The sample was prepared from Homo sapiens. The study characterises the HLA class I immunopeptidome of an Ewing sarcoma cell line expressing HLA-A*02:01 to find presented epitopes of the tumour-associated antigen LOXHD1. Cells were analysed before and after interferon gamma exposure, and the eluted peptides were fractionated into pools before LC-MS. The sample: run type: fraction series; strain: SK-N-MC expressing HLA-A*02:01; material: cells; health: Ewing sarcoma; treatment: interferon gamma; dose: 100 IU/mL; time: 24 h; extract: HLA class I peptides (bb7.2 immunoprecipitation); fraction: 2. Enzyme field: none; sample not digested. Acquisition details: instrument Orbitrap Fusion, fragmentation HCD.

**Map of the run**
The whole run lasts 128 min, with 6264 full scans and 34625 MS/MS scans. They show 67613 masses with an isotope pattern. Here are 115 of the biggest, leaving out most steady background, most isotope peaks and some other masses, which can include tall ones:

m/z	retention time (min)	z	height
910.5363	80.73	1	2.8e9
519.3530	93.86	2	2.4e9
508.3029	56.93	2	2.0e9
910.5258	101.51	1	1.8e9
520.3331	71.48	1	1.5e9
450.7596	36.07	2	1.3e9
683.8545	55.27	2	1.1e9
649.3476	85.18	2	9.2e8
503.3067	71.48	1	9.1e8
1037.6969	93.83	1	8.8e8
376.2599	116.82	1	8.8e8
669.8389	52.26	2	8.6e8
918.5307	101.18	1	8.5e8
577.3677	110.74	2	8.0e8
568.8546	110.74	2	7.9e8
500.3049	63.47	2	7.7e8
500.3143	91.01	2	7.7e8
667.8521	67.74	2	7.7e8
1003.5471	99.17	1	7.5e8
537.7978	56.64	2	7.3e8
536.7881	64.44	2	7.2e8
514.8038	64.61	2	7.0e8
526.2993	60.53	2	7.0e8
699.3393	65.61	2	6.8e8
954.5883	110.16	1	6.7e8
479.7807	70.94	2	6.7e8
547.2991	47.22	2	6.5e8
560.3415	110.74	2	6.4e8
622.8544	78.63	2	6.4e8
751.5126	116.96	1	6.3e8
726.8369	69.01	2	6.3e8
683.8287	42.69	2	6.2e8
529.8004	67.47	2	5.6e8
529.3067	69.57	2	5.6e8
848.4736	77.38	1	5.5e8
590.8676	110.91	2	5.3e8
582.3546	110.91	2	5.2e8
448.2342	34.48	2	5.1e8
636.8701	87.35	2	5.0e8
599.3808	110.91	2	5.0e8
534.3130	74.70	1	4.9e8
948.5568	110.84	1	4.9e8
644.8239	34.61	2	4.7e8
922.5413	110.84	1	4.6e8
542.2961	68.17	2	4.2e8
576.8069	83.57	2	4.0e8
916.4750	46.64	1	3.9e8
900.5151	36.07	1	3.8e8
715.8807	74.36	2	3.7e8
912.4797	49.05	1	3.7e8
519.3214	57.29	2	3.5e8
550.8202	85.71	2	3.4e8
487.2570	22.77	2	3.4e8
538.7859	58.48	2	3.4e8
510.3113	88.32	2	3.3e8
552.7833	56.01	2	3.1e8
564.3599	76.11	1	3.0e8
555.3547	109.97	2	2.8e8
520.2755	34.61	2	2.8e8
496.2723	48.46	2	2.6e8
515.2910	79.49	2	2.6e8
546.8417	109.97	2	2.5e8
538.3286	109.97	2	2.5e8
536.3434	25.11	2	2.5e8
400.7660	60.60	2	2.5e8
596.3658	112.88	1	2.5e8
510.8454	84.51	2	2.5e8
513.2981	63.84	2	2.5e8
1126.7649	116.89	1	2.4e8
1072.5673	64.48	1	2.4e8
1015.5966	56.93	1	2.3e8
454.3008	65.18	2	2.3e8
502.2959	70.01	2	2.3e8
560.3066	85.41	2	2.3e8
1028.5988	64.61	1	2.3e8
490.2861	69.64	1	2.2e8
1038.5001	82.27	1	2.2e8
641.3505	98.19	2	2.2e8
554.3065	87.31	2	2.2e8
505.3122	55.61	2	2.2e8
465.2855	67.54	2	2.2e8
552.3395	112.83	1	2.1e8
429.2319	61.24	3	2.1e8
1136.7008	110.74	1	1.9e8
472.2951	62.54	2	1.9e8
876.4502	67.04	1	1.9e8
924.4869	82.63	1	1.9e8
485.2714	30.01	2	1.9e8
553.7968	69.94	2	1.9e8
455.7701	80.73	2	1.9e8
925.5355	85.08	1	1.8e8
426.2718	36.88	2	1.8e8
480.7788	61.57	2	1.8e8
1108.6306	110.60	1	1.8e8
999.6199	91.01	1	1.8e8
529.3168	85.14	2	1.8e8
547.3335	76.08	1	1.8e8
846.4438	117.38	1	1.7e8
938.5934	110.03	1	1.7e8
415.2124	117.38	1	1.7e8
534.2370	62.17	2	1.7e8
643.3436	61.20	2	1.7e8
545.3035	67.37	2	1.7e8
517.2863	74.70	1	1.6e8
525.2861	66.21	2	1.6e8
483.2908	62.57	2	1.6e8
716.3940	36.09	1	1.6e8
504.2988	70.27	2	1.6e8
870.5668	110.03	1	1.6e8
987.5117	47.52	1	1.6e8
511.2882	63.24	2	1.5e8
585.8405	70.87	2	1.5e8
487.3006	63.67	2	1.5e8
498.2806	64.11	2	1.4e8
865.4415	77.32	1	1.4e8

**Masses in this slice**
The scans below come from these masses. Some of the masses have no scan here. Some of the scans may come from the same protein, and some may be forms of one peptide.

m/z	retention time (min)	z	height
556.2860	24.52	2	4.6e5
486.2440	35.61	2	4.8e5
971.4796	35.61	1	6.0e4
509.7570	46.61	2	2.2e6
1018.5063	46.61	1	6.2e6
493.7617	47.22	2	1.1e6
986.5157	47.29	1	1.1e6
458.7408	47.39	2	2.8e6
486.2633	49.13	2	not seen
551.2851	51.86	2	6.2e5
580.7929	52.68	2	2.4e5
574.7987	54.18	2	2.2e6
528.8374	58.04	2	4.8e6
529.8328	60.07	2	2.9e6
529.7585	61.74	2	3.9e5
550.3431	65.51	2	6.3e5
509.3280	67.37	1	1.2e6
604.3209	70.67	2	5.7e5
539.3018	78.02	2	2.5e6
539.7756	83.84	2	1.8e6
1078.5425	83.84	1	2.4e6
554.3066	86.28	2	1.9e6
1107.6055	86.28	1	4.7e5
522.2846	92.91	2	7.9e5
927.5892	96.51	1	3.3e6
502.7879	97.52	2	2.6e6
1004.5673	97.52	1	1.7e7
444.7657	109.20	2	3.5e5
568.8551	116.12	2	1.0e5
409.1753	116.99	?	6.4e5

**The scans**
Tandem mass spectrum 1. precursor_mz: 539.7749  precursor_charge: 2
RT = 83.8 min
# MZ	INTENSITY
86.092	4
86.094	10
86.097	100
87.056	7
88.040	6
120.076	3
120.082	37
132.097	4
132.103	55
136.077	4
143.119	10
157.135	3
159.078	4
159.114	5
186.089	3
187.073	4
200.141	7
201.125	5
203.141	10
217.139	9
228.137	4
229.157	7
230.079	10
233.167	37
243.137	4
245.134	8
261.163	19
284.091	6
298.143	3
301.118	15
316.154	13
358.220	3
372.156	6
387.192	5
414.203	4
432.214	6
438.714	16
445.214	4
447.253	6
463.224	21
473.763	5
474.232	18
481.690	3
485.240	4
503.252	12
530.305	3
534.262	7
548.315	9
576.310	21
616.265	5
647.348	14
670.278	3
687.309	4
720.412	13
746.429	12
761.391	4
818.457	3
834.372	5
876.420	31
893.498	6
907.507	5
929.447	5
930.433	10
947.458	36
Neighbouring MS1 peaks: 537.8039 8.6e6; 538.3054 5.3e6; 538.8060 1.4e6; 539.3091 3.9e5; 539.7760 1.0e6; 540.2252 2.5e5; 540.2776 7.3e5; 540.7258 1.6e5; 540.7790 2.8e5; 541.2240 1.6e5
Ions assigned:
y1 +L	132.103
y2 +A	203.141
y4 +ND	432.214
y5 +A	503.252
b2 +FI	261.163
b4 +SD	463.224
b5 +I	576.310
b6 +A	647.348
b7 +N	761.391
b8 +D	876.420
b9 +A	947.458
y4-H2O	414.203
y5-H2O	485.240
b4-H2O	445.214
b9-H2O	929.447
b9-NH3	930.433
a2	233.167
a5	548.315
int(DA-CO)	159.078
int(AN)	186.089
int(DA)	187.073
int(IS)	201.125
int(ND)	230.079
int(ISD-H2O)	298.143
int(AND)	301.118
int(ISD)	316.154
int(ANDA)	372.156
int(SDIA)	387.192
Imm-L/I	86.097
Imm-N	87.056
Imm-D	88.040
Imm-F	120.082
Sequence: FISDIANDAL (confidence 0.99)

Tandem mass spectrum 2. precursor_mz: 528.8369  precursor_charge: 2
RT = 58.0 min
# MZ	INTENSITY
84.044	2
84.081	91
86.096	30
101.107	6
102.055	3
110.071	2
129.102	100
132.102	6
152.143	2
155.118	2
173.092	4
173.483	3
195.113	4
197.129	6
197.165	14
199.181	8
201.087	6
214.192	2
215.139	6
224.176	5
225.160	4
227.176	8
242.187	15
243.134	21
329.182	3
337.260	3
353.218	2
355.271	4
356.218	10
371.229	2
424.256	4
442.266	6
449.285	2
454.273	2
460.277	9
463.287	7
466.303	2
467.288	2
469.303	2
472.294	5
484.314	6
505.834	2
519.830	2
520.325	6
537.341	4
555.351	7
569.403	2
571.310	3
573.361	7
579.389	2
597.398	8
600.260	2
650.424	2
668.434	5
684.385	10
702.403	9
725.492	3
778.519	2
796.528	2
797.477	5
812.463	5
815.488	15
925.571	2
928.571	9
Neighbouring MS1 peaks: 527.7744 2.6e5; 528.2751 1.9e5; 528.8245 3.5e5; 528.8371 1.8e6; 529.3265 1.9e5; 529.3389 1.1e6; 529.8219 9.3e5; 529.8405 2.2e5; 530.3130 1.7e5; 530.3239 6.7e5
Ions assigned:
y1 +I	132.102
y4 +KAE	460.277
y5 +L	573.361
y6 +E	702.403
y7 +I	815.488
y8 +L	928.571
b2 +KL	242.187
b3 +I	355.271
b4 +E	484.314
b5 +L	597.398
b6 +K	725.492
b7 +A	796.528
b8 +E	925.571
b8++	463.287
y2-H2O	243.134
y4-H2O	442.266
y5-H2O	555.351
y7-H2O	797.477
b2-H2O	224.176
b2-NH3	225.160
b3-H2O	337.260
b4-H2O	466.303
b4-NH3	467.288
b5-H2O	579.389
b7-H2O	778.519
a1	101.107
a2	214.192
a5	569.403
precursor-H2O++	519.830
precursor-NH3++	520.325
int(AE-CO)	173.092
int(LI-CO)	199.181
int(AE)	201.087
int(LI)	227.176
int(KAE)	329.182
int(ELK-H2O)	353.218
int(LIE)	356.218
int(ELK)	371.229
int(LIEL)	469.303
Imm-E-H2O	84.044
Imm-K-NH3	84.081
Imm-L/I	86.096
Imm-E	102.055
Sequence: KLIELKAEI (confidence 0.99)

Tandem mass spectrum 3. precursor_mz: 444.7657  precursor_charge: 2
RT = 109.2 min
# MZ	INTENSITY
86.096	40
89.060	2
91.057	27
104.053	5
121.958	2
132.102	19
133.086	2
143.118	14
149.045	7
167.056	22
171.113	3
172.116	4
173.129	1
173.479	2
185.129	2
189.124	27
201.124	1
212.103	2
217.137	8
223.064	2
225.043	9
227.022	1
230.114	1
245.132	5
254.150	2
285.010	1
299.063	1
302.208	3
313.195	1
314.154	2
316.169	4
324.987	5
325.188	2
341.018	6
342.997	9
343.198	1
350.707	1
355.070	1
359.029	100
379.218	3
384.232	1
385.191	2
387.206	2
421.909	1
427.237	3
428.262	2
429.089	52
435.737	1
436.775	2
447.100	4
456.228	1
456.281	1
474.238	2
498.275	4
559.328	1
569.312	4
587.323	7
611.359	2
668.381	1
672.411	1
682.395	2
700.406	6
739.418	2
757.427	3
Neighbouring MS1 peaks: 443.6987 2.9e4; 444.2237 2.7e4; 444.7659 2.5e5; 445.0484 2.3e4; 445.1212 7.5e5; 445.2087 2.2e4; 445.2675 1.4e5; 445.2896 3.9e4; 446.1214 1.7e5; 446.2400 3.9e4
Ions assigned:
y1 +L	132.102
y2 +G	189.124
y3 +L	302.208
b2 +ML	245.132
b3 +A	316.169
b4 +A	387.206
b5 +S	474.238
b6 +L	587.323
b7 +L	700.406
b8 +G	757.427
y2-H2O	171.113
b5-H2O	456.228
b6-H2O	569.312
b7-H2O	682.395
b8-H2O	739.418
a2	217.137
a6	559.328
a7	672.411
int(AAS-H2O)	212.103
int(AAS)	230.114
int(LAAS)	343.198
Imm-L/I	86.096
Imm-M	104.053
Sequence: MLAASLLGL (confidence 0.70); else SLAAMLIGI (confidence 0.25)
More than one peptide fits the precursor and some of the fragments.

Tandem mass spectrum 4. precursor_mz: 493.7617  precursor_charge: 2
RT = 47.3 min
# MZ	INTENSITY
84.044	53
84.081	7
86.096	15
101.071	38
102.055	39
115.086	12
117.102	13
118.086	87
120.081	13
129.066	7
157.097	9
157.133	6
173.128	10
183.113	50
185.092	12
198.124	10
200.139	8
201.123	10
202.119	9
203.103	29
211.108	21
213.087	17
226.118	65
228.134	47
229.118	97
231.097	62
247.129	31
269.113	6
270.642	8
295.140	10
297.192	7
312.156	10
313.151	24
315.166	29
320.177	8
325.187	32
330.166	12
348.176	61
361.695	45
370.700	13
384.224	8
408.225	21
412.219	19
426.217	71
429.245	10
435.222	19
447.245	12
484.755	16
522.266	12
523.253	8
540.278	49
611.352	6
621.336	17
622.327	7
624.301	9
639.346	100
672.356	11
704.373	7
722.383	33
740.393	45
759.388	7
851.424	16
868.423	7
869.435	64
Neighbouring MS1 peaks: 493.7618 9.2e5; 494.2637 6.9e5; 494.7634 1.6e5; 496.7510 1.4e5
Ions assigned:
y1 +V	118.086
y2 +E	247.129
y3 +T	348.176
y4 +V	447.245
y6 +PQ	672.356
y7 +S	759.388
b2 +VQ	228.134
b3 +S	315.166
b4 +P	412.219
b5 +Q	540.278
b6 +V	639.346
b7 +T	740.393
b8 +E	869.435
y2-H2O	229.118
y3-H2O	330.166
b2-NH3	211.108
b5-H2O	522.266
b5-NH3	523.253
b6-H2O	621.336
b7-H2O	722.383
b8-H2O	851.424
a2	200.139
a4	384.224
a6	611.352
precursor-H2O++	484.755
int(SP-CO)	157.097
int(VT-CO)	173.128
int(VT-H2O)	183.113
int(SP)	185.092
int(PQ-CO)	198.124
int(VT)	201.123
int(TE-CO)	203.103
int(TE-H2O)	213.087
int(PQ)	226.118
int(TE)	231.097
int(QSP-H2O)	295.140
int(QSP)	313.151
int(PQV)	325.187
Imm-E-H2O	84.044
Imm-Q	101.071
Imm-E	102.055
Sequence: VQSPQVTEV (confidence 0.98)

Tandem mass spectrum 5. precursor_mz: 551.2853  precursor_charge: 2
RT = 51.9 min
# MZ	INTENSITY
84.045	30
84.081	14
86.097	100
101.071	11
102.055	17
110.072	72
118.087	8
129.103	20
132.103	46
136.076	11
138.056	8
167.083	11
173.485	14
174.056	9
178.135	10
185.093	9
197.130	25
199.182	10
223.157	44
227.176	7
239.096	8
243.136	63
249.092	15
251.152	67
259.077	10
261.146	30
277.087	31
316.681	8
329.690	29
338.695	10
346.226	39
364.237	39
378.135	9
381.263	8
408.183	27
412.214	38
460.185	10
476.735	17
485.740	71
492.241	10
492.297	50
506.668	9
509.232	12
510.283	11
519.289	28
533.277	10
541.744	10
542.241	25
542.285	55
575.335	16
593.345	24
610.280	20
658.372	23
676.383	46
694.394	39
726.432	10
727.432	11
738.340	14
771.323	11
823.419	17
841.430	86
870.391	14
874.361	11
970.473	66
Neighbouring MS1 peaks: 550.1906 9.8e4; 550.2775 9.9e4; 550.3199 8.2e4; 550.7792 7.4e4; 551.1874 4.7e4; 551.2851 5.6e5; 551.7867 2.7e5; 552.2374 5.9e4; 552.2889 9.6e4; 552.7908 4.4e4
Ions assigned:
y1 +L	132.103
y2 +E	261.146
y3 +M(ox)	408.183
y4 +T	509.232
b2 +HL	251.152
b6	593.345
b7 +T	694.394
b8 +M(ox)	841.430
b9 +E	970.473
b9++	485.740
y2-H2O	243.136
b6-H2O	575.335
b7-H2O	676.383
b7-H2O++	338.695
b8-H2O	823.419
b8-H2O++	412.214
b9-H2O++	476.735
a2	223.157
precursor-CH4SO++	519.289
precursor-H2O++	542.285
int(TM(ox))	249.092
int(M(ox)E-H2O)	259.077
int(M(ox)E)	277.087
int(TM(ox)E)	378.135
Imm-E-H2O	84.045
Imm-L/I	86.097
Imm-E	102.055
Imm-H	110.072
Sequence: HLSAIATM(ox)EL (confidence 0.99)

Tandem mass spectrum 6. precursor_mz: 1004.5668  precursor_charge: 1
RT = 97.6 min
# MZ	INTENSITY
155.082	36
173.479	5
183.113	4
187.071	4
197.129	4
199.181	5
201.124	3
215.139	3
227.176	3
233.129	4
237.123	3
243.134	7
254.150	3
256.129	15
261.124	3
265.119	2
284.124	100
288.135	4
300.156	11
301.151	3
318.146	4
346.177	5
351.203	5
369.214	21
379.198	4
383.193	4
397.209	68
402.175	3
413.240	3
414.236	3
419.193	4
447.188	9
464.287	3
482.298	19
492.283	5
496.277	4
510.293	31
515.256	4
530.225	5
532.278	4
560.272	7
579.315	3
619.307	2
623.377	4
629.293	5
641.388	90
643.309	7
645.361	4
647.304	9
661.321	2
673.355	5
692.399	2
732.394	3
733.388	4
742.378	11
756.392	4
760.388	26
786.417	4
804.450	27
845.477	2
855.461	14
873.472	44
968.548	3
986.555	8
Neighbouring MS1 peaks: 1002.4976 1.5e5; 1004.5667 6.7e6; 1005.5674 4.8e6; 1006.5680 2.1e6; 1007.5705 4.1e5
Ions assigned:
y6	641.388
y7 +Y	804.450
b2 +VT	201.124
b6	647.304
b7 +L	760.388
b8 +L	873.472
y2-H2O	227.176
y6-H2O	623.377
b6-H2O	629.293
b7-H2O	742.378
b8-H2O	855.461
a6	619.307
a7	732.394
a8	845.477
precursor-H2O	986.555
int(PGE)	284.124
int(GEL)	300.156
int(YPG)	318.146
int(PGEL)	397.209
int(GELL)	413.240
int(TYPG)	419.193
int(YPGE)	447.188
int(PGELL)	510.293
Sequence: VTYPGELLL (confidence 0.99)

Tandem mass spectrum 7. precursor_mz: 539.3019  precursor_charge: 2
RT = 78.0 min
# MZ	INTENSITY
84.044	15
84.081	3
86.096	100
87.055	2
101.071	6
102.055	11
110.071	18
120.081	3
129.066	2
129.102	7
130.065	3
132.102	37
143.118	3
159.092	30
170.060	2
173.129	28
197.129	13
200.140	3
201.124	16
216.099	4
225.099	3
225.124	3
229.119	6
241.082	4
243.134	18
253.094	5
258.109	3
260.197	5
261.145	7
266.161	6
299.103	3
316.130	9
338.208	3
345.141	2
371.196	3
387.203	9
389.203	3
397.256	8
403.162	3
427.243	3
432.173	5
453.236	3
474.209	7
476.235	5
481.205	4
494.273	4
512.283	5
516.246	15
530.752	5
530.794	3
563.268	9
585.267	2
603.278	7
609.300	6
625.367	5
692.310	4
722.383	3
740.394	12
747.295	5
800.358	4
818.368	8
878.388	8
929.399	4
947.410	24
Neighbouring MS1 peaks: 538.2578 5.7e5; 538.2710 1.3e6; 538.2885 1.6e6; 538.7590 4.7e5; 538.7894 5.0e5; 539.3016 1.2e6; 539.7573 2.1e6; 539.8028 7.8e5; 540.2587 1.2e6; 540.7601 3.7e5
Ions assigned:
y1 +L	132.102
y2 +K	260.197
y3 +H	397.256
y4 +D	512.283
y5 +L	625.367
y6 +D	740.394
y7++ +I	427.243
b2 +(pyro)-QL	225.124
b3 +I	338.208
b4 +D	453.236
y4-H2O	494.273
y6-H2O	722.383
a1	84.044
a2	197.129
int(DH-CO)	225.099
int(ID)	229.119
int(DH)	253.094
int(HK)	266.161
int(DLDH)	481.205
Imm-K-NH3	84.081
Imm-L/I	86.096
Imm-Q	101.071
Imm-H	110.071
Sequence: (pyro)-QLIDLDHKL (confidence 0.99)
Probable second peptide in the scan: SLWESSQEL, 2+, precursor 539.76. Ions: b2 201.124, y2 261.145, b3 387.203, y3 389.203, y4 476.235, b4 516.246, y5 563.268, b5 603.278, y6 692.310, b7 818.368, y7 878.388, b8 947.410

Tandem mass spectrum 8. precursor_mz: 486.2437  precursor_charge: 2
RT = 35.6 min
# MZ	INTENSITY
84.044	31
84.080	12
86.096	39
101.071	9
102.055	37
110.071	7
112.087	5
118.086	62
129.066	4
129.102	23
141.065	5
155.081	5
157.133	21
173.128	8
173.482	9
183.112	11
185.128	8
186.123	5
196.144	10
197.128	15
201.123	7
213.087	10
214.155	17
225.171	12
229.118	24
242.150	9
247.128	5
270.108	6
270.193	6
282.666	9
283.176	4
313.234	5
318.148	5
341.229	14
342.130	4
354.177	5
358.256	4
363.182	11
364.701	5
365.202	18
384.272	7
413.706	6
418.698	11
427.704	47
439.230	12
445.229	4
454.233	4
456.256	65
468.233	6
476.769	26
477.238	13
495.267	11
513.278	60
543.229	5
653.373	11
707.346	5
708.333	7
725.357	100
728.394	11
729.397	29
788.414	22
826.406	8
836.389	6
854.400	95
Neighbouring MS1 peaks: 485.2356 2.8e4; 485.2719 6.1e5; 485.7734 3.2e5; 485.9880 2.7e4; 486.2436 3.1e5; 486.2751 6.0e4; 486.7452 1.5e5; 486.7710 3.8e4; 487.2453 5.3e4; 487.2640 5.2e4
Ions assigned:
y1 +V	118.086
y2 +E	247.128
b2 +RL	270.193
b3 +A	341.229
b4 +D	456.256
b5 +G	513.278
b7 +PD	725.357
b7++	363.182
b8 +E	854.400
b8++	427.704
y2-H2O	229.118
b4-NH3	439.230
b5-H2O	495.267
b7-H2O	707.346
b7-NH3	708.333
b7-H2O++	354.177
b8-H2O	836.389
b8-H2O++	418.698
a3	313.234
a8	826.406
precursor-H2O++	477.238
int(GP)	155.081
int(LA-CO)	157.133
int(LA)	185.128
int(PD)	213.087
int(DGP)	270.108
int(PDE)	342.130
Imm-E-H2O	84.044
Imm-L/I	86.096
Imm-E	102.055
Imm-R-NH3	112.087
Sequence: RLADGPDEV (confidence 0.99)

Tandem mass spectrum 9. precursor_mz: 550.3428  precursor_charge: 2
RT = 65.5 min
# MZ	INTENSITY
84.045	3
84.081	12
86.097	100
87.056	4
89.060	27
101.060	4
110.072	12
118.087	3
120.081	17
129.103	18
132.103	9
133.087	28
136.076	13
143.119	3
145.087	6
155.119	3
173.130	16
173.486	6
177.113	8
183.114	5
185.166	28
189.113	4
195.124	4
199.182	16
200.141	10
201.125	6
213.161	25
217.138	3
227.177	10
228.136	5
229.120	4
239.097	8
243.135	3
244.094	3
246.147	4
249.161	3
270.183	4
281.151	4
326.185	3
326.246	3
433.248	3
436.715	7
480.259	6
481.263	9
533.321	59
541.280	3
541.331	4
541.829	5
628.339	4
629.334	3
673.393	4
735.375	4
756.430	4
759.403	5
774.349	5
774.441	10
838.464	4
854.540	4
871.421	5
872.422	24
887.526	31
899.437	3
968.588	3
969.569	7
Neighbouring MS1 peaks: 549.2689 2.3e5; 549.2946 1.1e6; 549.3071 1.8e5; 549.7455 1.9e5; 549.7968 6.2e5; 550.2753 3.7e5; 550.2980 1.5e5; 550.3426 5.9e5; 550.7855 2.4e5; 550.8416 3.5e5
Ions assigned:
y1 +I	132.103
y2 +N	246.147
y6	673.393
y7 +T	774.441
y8 +L	887.526
b2 +VL	213.161
b3 +L	326.246
b8	854.540
b9 +N	968.588
y2-H2O	228.136
y2-NH3	229.120
y7-H2O	756.430
a2	185.166
precursor-NH3++	541.829
Imm-E-H2O	84.045
Imm-K-NH3	84.081
Imm-L/I	86.097
Imm-N	87.056
Sequence: VLLTKGIENI (confidence 0.85); else something unlisted (confidence 0.15)

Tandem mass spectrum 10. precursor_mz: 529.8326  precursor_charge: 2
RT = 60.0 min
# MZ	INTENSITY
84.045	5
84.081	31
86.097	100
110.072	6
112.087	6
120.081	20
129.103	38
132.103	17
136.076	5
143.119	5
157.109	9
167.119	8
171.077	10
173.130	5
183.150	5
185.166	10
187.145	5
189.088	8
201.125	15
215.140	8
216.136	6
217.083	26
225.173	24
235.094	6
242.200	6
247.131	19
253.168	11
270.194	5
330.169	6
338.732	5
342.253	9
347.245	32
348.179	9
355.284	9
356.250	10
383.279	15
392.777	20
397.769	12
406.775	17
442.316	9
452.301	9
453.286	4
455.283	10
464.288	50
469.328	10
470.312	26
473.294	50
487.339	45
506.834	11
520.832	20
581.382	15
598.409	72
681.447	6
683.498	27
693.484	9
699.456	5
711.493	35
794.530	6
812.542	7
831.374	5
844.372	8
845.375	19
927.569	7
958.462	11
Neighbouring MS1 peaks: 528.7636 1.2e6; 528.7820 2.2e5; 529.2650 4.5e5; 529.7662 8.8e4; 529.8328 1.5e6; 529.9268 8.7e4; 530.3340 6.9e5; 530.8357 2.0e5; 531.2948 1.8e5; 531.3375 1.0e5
Ions assigned:
y1 +I	132.103
y2 +D	247.131
y3 +T	348.179
b2 +RI	270.194
b3 +L	383.279
b4 +S	470.312
b5 +K	598.409
b6 +L	711.493
b6++	356.250
b7 +T	812.542
b7++	406.775
b8 +D	927.569
b8++	464.288
y3-H2O	330.169
b2-NH3	253.168
b4-H2O	452.301
b4-NH3	453.286
b5-NH3	581.382
b6-H2O	693.484
b6-H2O++	347.245
b7-H2O	794.530
b7-H2O++	397.769
b8-H2O++	455.283
a2	242.200
a3	355.284
a4	442.316
a6	683.498
precursor-H2O++	520.832
int(LS-CO)	173.130
int(LT-CO)	187.145
int(TD-CO)	189.088
int(LS)	201.125
int(LT)	215.140
int(SK)	216.136
int(TD)	217.083
Imm-K-NH3	84.081
Imm-L/I	86.097
Imm-R-NH3	112.087
Sequence: RILSKLTDI (confidence 0.99)

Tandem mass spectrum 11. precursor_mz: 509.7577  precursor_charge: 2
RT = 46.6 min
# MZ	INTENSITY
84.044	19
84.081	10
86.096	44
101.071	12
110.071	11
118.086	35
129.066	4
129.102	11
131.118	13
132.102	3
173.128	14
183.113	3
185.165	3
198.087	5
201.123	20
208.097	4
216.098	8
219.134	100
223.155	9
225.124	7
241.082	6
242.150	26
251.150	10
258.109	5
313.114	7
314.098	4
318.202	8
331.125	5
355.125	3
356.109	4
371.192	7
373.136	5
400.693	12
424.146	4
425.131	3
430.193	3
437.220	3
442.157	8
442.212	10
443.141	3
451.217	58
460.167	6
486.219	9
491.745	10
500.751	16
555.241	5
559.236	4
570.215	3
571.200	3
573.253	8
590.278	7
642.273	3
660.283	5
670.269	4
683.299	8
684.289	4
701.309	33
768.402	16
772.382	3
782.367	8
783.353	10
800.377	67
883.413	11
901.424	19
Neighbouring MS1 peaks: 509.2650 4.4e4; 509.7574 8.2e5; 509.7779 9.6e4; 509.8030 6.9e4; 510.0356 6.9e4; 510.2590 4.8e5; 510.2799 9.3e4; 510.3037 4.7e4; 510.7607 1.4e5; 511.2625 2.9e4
Ions assigned:
y1 +V	118.086
y2 +T	219.134
y3 +V	318.202
b2 +LQ	242.150
b3 +E	371.192
b4 +D	486.219
b5 +S	573.253
b6 +Q	701.309
b7 +V	800.377
b8 +T	901.424
y2-H2O	201.123
b2-NH3	225.124
b5-H2O	555.241
b6-H2O	683.299
b6-NH3	684.289
b7-H2O	782.367
b7-NH3	783.353
b8-H2O	883.413
a7	772.382
precursor-H2O++	500.751
int(SQ-H2O)	198.087
int(SQ)	216.098
int(QE)	258.109
int(DSQ-H2O)	313.114
int(DSQ)	331.125
int(QED-H2O)	355.125
int(QED)	373.136
int(DSQV)	430.193
int(QEDS)	460.167
Imm-E-H2O	84.044
Imm-L/I	86.096
Imm-Q	101.071
Sequence: LQEDSQVTV (confidence 0.99)

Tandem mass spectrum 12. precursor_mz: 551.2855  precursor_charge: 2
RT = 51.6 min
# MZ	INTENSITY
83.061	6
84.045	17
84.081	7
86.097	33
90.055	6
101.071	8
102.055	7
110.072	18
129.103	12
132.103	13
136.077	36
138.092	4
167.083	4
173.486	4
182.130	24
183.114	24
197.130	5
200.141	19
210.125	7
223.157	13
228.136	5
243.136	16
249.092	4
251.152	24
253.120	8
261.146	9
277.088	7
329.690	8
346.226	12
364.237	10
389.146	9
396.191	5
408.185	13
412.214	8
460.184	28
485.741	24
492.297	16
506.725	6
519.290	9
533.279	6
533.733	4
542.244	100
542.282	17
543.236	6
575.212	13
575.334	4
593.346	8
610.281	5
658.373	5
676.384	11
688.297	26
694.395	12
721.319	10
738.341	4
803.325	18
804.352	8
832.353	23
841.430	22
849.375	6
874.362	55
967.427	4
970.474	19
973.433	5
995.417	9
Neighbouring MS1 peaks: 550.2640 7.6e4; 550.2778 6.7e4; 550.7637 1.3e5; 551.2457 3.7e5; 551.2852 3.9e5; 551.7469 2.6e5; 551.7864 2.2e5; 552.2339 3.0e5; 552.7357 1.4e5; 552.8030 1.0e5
The same precursor as scan 5 and at about the same time. Shared peaks include scan 5's b6, b7, b8, b9, b9++, y1, y2 and y3.
Ions assigned:
y1 +L	132.103
y2 +E	261.146
y3 +M(ox)	408.185
b2 +HL	251.152
b6	593.346
b7 +T	694.395
b8 +M(ox)	841.430
b9 +E	970.474
b9++	485.741
y2-H2O	243.136
b6-H2O	575.334
b7-H2O	676.384
b8-H2O++	412.214
a2	223.157
precursor-CH4SO++	519.290
precursor-H2O++	542.282
Imm-E-H2O	84.045
Imm-L/I	86.097
Imm-E	102.055
Imm-H	110.072
Sequence: HLSAIATM(ox)EL (confidence 0.99)

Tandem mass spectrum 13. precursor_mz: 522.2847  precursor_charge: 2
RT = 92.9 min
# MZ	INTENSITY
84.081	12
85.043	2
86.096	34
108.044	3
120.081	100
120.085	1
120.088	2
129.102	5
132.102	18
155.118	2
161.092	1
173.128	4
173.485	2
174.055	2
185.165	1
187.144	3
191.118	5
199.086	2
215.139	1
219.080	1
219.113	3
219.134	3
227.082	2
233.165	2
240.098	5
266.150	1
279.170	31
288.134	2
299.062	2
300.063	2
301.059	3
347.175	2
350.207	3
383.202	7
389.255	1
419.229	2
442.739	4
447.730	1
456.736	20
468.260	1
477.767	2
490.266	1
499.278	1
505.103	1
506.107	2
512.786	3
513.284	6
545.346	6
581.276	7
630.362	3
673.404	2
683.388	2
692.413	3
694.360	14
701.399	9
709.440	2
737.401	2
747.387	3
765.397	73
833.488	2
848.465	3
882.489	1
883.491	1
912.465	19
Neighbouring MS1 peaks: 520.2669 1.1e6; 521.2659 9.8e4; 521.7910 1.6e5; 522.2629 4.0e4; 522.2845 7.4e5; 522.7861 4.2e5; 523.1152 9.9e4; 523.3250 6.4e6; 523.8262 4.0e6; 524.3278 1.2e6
Ions assigned:
y1 +L	132.102
y2 +F	279.170
y3 +A	350.207
b3 +KM(ox)A	347.175
b5 +SF	581.276
b6 +L	694.360
b7 +A	765.397
b7++	383.202
b8 +F	912.465
b8++	456.736
b6-CH4SO	630.362
b7-CH4SO	701.399
b7-H2O	747.387
b8-CH4SO	848.465
b8-H2O++	447.730
a7	737.401
precursor-H2O++	513.284
int(AF-CO)	191.118
int(M(ox)A)	219.080
int(AF)	219.113
int(ASFL)	419.229
Imm-K-NH3	84.081
Imm-L/I	86.096
Imm-F	120.081
Sequence: KM(ox)ASFLAFL (confidence 0.99)

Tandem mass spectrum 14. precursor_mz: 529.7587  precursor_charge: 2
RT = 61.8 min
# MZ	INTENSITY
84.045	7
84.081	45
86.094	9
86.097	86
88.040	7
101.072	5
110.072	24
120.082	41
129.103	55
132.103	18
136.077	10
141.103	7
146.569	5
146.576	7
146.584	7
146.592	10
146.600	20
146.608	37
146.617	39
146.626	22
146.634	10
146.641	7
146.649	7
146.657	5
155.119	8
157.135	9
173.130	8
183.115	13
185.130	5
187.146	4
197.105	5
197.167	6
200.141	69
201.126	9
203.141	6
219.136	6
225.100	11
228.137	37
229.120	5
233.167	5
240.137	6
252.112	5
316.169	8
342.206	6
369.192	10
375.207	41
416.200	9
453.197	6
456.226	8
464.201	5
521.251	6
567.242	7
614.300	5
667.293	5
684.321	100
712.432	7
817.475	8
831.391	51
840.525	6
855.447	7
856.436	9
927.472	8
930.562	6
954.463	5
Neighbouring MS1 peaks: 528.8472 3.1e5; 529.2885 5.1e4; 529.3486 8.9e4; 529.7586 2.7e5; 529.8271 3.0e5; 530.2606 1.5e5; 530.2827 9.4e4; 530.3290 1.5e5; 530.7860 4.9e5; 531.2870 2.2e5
Ions assigned:
y3 +HNV	369.192
y4 +S	456.226
y6 +PM	684.321
y7 +F	831.391
y7++	416.200
b2 +NL	228.137
b3 +F	375.207
y6-NH3	667.293
a2	200.141
precursor-NH3++	521.251
int(SH-CO)	197.105
int(SH)	225.100
int(HN)	252.112
int(PMSH)	453.197
int(PMSHN)	567.242
Imm-L/I	86.097
Imm-H	110.072
Imm-F	120.082
Sequence: NLFPMSHNV (confidence 0.99)

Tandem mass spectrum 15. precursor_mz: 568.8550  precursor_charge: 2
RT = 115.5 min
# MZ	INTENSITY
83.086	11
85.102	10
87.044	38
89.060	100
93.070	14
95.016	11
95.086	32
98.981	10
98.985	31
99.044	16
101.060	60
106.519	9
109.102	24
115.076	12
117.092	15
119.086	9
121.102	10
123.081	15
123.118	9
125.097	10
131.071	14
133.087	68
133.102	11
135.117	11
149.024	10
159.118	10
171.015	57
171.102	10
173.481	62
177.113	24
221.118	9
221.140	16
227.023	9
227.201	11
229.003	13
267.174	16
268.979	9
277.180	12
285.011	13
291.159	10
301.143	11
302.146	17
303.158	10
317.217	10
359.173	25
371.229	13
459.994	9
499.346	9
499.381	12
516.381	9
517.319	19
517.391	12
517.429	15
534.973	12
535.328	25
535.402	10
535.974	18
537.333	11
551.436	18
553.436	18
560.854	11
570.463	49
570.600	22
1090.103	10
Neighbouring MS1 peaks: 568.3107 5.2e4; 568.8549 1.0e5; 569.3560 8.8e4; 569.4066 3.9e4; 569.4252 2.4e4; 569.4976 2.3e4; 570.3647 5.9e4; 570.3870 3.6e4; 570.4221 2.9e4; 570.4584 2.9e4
Ions assigned: none
Sequence: no reliable match

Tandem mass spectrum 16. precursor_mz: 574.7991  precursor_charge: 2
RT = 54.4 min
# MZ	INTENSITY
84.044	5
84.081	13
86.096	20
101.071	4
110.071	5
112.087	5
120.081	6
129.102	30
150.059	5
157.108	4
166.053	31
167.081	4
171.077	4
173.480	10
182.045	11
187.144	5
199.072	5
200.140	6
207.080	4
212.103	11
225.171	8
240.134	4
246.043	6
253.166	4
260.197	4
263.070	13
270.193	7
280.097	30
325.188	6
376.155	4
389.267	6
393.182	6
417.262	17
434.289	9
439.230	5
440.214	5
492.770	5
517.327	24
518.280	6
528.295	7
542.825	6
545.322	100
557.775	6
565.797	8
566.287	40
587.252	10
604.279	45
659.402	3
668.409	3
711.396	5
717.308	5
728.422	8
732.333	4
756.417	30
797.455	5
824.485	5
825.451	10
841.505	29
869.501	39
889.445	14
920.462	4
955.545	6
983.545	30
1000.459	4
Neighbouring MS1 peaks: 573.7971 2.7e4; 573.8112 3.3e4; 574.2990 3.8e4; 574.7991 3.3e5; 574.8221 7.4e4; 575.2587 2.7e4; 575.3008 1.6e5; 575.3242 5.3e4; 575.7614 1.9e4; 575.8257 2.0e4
Ions assigned:
y1 +M(ox)	166.053
y2 +N	280.097
y3 +L	393.182
y5 +PN	604.279
y6 +Q	732.333
b2 +RL	270.193
b3 +F	417.262
b4 +Q	545.322
b6 +PN	756.417
b7 +L	869.501
b8 +N	983.545
y2-NH3	263.070
y3-NH3	376.155
y5-NH3	587.252
b2-NH3	253.166
b4-NH3	528.295
a3	389.267
a4	517.327
a6	728.422
a7	841.505
a8	955.545
precursor-H2O++	565.797
precursor-NH3++	566.287
int(PN)	212.103
int(PNL)	325.188
int(PNLN)	439.230
Imm-Q-NH3	84.044
Imm-L/I	86.096
Imm-Q	101.071
Imm-R-NH3	112.087
Imm-F	120.081
Sequence: RLFQPNLNM(ox) (confidence 0.99)

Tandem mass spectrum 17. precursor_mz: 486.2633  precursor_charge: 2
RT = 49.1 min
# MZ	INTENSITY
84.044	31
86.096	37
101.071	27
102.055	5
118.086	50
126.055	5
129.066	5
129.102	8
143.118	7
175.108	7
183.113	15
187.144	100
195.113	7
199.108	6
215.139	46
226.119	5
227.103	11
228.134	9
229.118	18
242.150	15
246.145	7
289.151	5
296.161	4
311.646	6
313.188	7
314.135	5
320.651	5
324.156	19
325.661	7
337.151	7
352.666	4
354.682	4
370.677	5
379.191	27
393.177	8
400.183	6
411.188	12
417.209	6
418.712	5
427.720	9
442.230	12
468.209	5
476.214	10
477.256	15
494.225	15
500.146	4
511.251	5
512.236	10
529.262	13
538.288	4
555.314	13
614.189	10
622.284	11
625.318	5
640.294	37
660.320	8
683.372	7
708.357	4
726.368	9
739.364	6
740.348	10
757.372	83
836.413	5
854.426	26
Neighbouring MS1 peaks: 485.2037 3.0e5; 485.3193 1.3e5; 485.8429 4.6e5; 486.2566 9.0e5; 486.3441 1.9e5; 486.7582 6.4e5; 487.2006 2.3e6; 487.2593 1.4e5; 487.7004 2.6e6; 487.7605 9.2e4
Ions assigned:
y1 +V	118.086
y2 +G	175.108
y3 +N	289.151
y4 +Q	417.209
b2 +IQ	242.150
b3 +A	313.188
b4 +E	442.230
b5 +I	555.314
b6 +Q	683.372
y4-NH3	400.183
b3-NH3	296.161
b5-NH3	538.288
precursor-H2O++	477.256
Imm-E-H2O	84.044
Imm-L/I	86.096
Imm-Q	101.071
Imm-E	102.055
Sequence: IQAEIQNGV (confidence 0.99)
Probable second peptide in the scan: TLPPESTQV, 2+, precursor 486.26. Ions: b2 215.139, y2 246.145, b6 625.318, y6 660.320, b7 726.368, y7 757.372, b8 854.426

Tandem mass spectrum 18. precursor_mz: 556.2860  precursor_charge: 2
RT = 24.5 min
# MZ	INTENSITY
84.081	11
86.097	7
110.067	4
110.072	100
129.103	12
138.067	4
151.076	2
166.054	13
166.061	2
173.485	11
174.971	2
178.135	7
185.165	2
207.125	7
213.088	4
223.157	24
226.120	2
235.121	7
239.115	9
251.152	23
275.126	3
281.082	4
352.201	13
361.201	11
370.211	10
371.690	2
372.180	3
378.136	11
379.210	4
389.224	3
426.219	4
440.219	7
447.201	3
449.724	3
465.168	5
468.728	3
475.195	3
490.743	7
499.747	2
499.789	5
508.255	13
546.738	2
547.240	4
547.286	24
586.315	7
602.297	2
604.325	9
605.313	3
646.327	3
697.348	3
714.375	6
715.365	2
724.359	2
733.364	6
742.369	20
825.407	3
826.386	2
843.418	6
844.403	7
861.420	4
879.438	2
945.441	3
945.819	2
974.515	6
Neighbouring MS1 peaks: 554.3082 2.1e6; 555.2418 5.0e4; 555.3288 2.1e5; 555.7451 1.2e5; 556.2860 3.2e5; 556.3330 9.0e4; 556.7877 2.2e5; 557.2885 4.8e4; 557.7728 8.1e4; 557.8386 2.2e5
Ions assigned:
y3 +HTL	370.211
y5 +PH	604.325
y6 +E	733.364
y7 +Q	861.420
y8 +L	974.515
b2 +HL	251.152
b3 +Q	379.210
b4 +E	508.255
b5 +P	605.313
b6 +H	742.369
b6++	371.690
b7 +H	879.438
b7++	440.219
b8++ +T	490.743
y3-H2O	352.201
y5-H2O	586.315
y6-H2O	715.365
y7-H2O	843.418
y7-NH3	844.403
b3-H2O	361.201
b6-H2O	724.359
a2	223.157
a6	714.375
precursor-H2O++	547.286
int(PH-CO)	207.125
int(PH)	235.121
int(HT)	239.115
int(HH)	275.126
int(PHH)	372.180
Imm-L/I	86.097
Imm-H	110.072
Sequence: HLQEPHHTL (confidence 0.99)

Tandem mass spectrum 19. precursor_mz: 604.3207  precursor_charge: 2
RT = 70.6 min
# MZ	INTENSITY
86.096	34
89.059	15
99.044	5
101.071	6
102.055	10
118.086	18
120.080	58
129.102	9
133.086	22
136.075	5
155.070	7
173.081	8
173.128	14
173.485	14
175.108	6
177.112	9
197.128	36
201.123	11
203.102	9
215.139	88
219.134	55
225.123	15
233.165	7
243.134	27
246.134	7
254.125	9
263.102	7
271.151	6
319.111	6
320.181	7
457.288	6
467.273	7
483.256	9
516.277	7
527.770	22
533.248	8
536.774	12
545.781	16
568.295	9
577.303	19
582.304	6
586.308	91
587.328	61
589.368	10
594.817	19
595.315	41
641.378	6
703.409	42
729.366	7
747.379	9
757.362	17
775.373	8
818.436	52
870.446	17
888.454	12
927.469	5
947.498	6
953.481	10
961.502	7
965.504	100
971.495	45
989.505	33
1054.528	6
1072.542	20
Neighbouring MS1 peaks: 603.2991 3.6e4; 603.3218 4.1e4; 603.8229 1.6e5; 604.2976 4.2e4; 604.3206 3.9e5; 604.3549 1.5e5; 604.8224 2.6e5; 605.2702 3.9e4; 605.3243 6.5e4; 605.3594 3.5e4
Ions assigned:
y1 +V	118.086
y2 +T	219.134
y3 +T	320.181
y5 +RL	589.368
y6 +N	703.409
y7 +D	818.436
y8 +F	965.504
y8++	483.256
b2 +EL	243.134
b6	775.373
b7 +L	888.454
b8 +T	989.505
b9++ +T	545.781
y2-H2O	201.123
y8-H2O	947.498
b2-H2O	225.123
b6-H2O	757.362
b7-H2O	870.446
b8-H2O	971.495
b9-H2O	1072.542
b9-H2O++	536.774
a1	102.055
a2	215.139
a6	747.379
precursor-H2O++	595.315
int(TT-CO)	175.108
int(TT)	203.102
int(FD)	263.102
int(NR)	271.151
int(FDNR)	533.248
Imm-L/I	86.096
Imm-F	120.080
Sequence: ELFDNRLTTV (confidence 0.99)

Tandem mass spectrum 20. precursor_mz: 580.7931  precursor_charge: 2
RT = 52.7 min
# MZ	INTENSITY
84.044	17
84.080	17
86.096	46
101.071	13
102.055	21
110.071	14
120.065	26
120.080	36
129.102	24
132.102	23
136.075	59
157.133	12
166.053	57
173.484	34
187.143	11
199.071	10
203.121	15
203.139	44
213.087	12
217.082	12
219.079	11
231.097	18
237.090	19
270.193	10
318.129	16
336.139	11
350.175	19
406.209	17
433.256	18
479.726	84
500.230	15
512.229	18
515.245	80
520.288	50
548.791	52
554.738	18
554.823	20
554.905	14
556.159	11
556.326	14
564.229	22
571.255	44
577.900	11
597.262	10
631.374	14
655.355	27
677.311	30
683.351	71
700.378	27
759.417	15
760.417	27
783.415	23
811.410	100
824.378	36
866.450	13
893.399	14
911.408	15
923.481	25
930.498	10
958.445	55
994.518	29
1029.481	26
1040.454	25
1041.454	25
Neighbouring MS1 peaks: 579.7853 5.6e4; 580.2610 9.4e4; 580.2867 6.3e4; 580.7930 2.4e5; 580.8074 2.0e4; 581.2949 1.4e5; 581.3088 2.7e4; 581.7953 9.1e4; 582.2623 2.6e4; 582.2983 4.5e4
Ions assigned:
y1 +L	132.102
y2 +A	203.139
y3 +M(ox)	350.175
b2 +RI	270.193
b3 +Y	433.256
b4 +S	520.288
b5 +Y	683.351
b6 +Q	811.410
b6++	406.209
b7 +M(ox)	958.445
b7++	479.726
b8 +A	1029.481
b8++	515.245
a5	655.355
a6	783.415
precursor-CH4SO++	548.791
int(M(ox)A)	219.079
Imm-Q-NH3	84.044
Imm-L/I	86.096
Imm-Q	101.071
Imm-Y	136.075
Sequence: RIYSYQM(ox)AL (confidence 0.99)

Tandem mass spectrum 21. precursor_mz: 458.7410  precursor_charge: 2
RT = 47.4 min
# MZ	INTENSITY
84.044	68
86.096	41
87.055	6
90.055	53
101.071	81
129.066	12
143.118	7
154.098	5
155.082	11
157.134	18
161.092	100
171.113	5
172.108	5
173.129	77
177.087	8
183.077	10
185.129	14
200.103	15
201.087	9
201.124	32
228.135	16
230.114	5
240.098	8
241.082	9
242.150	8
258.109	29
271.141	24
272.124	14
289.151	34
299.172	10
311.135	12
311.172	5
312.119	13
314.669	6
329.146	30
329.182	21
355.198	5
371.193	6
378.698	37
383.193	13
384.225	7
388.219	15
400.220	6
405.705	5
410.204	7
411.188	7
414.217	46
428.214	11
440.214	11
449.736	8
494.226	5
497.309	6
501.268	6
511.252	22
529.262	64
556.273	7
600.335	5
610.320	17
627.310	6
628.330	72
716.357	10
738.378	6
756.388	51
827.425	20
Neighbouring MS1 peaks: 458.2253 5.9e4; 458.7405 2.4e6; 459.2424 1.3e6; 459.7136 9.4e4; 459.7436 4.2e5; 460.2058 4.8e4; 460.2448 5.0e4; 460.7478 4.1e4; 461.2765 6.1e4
Ions assigned:
y1 +A	90.055
y2 +A	161.092
y3 +Q	289.151
y4 +V	388.219
y7 +QEA	716.357
b2 +SL	201.124
b3 +Q	329.182
b5 +EA	529.262
b6 +V	628.330
b7 +Q	756.388
b8 +A	827.425
y3-H2O	271.141
y3-NH3	272.124
y4-NH3	371.193
b3-H2O	311.172
b4-H2O	440.214
b5-H2O	511.252
b6-H2O	610.320
b7-H2O	738.378
a2	173.129
a5	501.268
a6	600.335
precursor-H2O++	449.736
int(AV-CO)	143.118
int(AV)	171.113
int(QA-CO)	172.108
int(EA-H2O)	183.077
int(QA)	200.103
int(EA)	201.087
int(VQ)	228.135
int(QE-CO)	230.114
int(QE-H2O)	240.098
int(LQ)	242.150
int(QE)	258.109
int(AVQ)	299.172
int(QEA-H2O)	311.135
int(QEA)	329.146
int(QEAV)	428.214
Imm-E-H2O	84.044
Imm-L/I	86.096
Imm-Q	101.071
Sequence: SLQEAVQAA (confidence 0.99)

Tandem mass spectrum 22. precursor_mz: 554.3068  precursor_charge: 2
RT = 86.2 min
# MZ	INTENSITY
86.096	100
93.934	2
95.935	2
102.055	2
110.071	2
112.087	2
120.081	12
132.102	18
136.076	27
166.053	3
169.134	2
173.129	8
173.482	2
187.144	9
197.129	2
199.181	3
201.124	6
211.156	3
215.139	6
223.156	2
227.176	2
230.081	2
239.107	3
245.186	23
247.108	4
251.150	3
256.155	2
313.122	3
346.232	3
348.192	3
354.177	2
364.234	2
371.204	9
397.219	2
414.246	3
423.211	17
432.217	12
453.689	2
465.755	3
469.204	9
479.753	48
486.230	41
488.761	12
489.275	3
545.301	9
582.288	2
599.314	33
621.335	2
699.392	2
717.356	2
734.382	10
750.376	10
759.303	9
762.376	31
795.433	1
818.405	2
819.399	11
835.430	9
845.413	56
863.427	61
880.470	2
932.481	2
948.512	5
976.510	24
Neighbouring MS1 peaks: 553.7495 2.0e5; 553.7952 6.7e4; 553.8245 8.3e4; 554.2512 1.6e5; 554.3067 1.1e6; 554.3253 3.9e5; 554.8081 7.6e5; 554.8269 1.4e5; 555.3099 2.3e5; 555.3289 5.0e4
Ions assigned:
y1 +L	132.102
y2 +L	245.186
y3 +T	346.232
b3 +RVD	371.204
b4 +D	486.230
b5 +L	599.314
b6 +Y	762.376
b7 +T	863.427
b7++	432.217
b8 +L	976.510
b8++	488.761
y2-H2O	227.176
b3-NH3	354.177
b4-NH3	469.204
b5-NH3	582.288
b7-H2O	845.413
b7-H2O++	423.211
b8-H2O++	479.753
a6	734.382
a7	835.430
a8	948.512
precursor-H2O++	545.301
int(TL-CO)	187.144
int(TL-H2O)	197.129
int(TL)	215.139
Imm-L/I	86.096
Imm-R-NH3	112.087
Imm-Y	136.076
Sequence: RVDDLYTLL (confidence 0.99)

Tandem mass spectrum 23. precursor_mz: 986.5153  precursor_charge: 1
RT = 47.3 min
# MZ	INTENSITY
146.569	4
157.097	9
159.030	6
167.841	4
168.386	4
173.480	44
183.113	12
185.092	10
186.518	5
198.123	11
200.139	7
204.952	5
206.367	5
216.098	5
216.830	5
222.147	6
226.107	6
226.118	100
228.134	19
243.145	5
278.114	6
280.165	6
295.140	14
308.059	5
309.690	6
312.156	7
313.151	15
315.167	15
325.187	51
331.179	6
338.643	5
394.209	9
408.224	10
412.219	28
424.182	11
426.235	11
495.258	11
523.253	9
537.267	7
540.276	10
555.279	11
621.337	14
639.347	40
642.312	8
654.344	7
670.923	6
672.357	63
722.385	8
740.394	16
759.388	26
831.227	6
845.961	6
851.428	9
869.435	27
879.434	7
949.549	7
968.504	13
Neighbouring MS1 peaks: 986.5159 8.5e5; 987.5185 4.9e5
Same neutral mass as scan 4, at another charge and at about the same time. Shared peaks include scan 4's b3, b4, b5, b6, b7, b8, y6 and y7.
Ions assigned:
y6	672.357
y7 +S	759.388
b2 +VQ	228.134
b3 +S	315.167
b4 +P	412.219
b5 +Q	540.276
b6 +V	639.347
b7 +T	740.394
b8 +E	869.435
y6-H2O	654.344
b4-H2O	394.209
b5-NH3	523.253
b6-H2O	621.337
b7-H2O	722.385
b8-H2O	851.428
a2	200.139
precursor-H2O	968.504
int(SP-CO)	157.097
int(SP)	185.092
int(PQ-CO)	198.123
int(QS)	216.098
int(PQ)	226.118
int(QSP-H2O)	295.140
int(QSP)	313.151
int(PQV)	325.187
int(PQVT)	426.235
int(PQVTE)	555.279
Sequence: VQSPQVTEV (confidence 0.99)

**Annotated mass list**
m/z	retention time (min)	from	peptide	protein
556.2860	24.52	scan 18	HLQEPHHTL	AP3D1
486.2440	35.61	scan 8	RLADGPDEV	ACAD11
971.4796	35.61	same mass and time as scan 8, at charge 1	RLADGPDEV	ACAD11
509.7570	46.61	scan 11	LQEDSQVTV	AP3D1
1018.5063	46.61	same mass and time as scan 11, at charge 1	LQEDSQVTV	AP3D1
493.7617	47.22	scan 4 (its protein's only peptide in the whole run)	VQSPQVTEV	MAP7D1 (rests on one peptide)
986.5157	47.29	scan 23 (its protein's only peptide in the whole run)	VQSPQVTEV	MAP7D1 (rests on one peptide)
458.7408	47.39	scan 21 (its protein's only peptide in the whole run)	SLQEAVQAA	QPRT (rests on one peptide)
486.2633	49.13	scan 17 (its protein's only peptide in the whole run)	IQAEIQNGV	AIMP1 (rests on one peptide)
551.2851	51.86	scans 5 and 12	HLSAIATM(ox)EL	ACAD11
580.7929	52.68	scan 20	RIYSYQM(ox)AL	CDK4
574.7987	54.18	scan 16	RLFQPNLNM(ox)	BCAT1
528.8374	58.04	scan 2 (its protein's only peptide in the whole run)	KLIELKAEI	E2F4 (rests on one peptide)
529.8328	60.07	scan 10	RILSKLTDI	BCAT1
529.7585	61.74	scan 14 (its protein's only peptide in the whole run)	NLFPMSHNV	TTC7B (rests on one peptide)
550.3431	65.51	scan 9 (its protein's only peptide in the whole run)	VLLTKGIENI	MINDY3 (rests on one peptide)
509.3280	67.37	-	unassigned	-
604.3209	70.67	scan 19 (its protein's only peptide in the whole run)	ELFDNRLTTV	LRRC4B (rests on one peptide)
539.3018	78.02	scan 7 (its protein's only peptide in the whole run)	(pyro)-QLIDLDHKL	IFT46 (rests on one peptide)
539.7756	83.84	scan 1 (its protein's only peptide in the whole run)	FISDIANDAL	TAF10 (rests on one peptide)
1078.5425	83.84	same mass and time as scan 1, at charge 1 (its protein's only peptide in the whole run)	FISDIANDAL	TAF10 (rests on one peptide)
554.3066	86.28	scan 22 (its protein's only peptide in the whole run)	RVDDLYTLL	STARD13 (rests on one peptide)
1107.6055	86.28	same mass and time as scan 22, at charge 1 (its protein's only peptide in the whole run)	RVDDLYTLL	STARD13 (rests on one peptide)
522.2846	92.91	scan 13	KM(ox)ASFLAFL	BTN3A1
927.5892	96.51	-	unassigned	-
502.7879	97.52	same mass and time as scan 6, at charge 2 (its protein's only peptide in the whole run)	VTYPGELLL	ABRACL (rests on one peptide)
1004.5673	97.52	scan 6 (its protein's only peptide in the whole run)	VTYPGELLL	ABRACL (rests on one peptide)
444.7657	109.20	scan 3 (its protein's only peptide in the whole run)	MLAASLLGL (uncertain)	DEGS1, if the peptide is right (rests on one peptide)
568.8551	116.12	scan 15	unassigned	-
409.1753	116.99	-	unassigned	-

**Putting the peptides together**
- Scans 5, 8 and 12: 2 peptides of Acyl-CoA dehydrogenase family member 11 (ACAD11, Q709F0). These scans cover residues 751-769 of its 780 residues.
- Scans 10 and 16: 2 peptides of Branched-chain-amino-acid aminotransferase, cytosolic (BCAT1, P54687). These scans cover residues 109-117 and 364-372 of its 386 residues.
- Scans 11 and 18: 2 peptides of AP-3 complex subunit delta-1 (AP3D1, O14617). These scans cover residues 495-503 and 941-949 of its 1153 residues.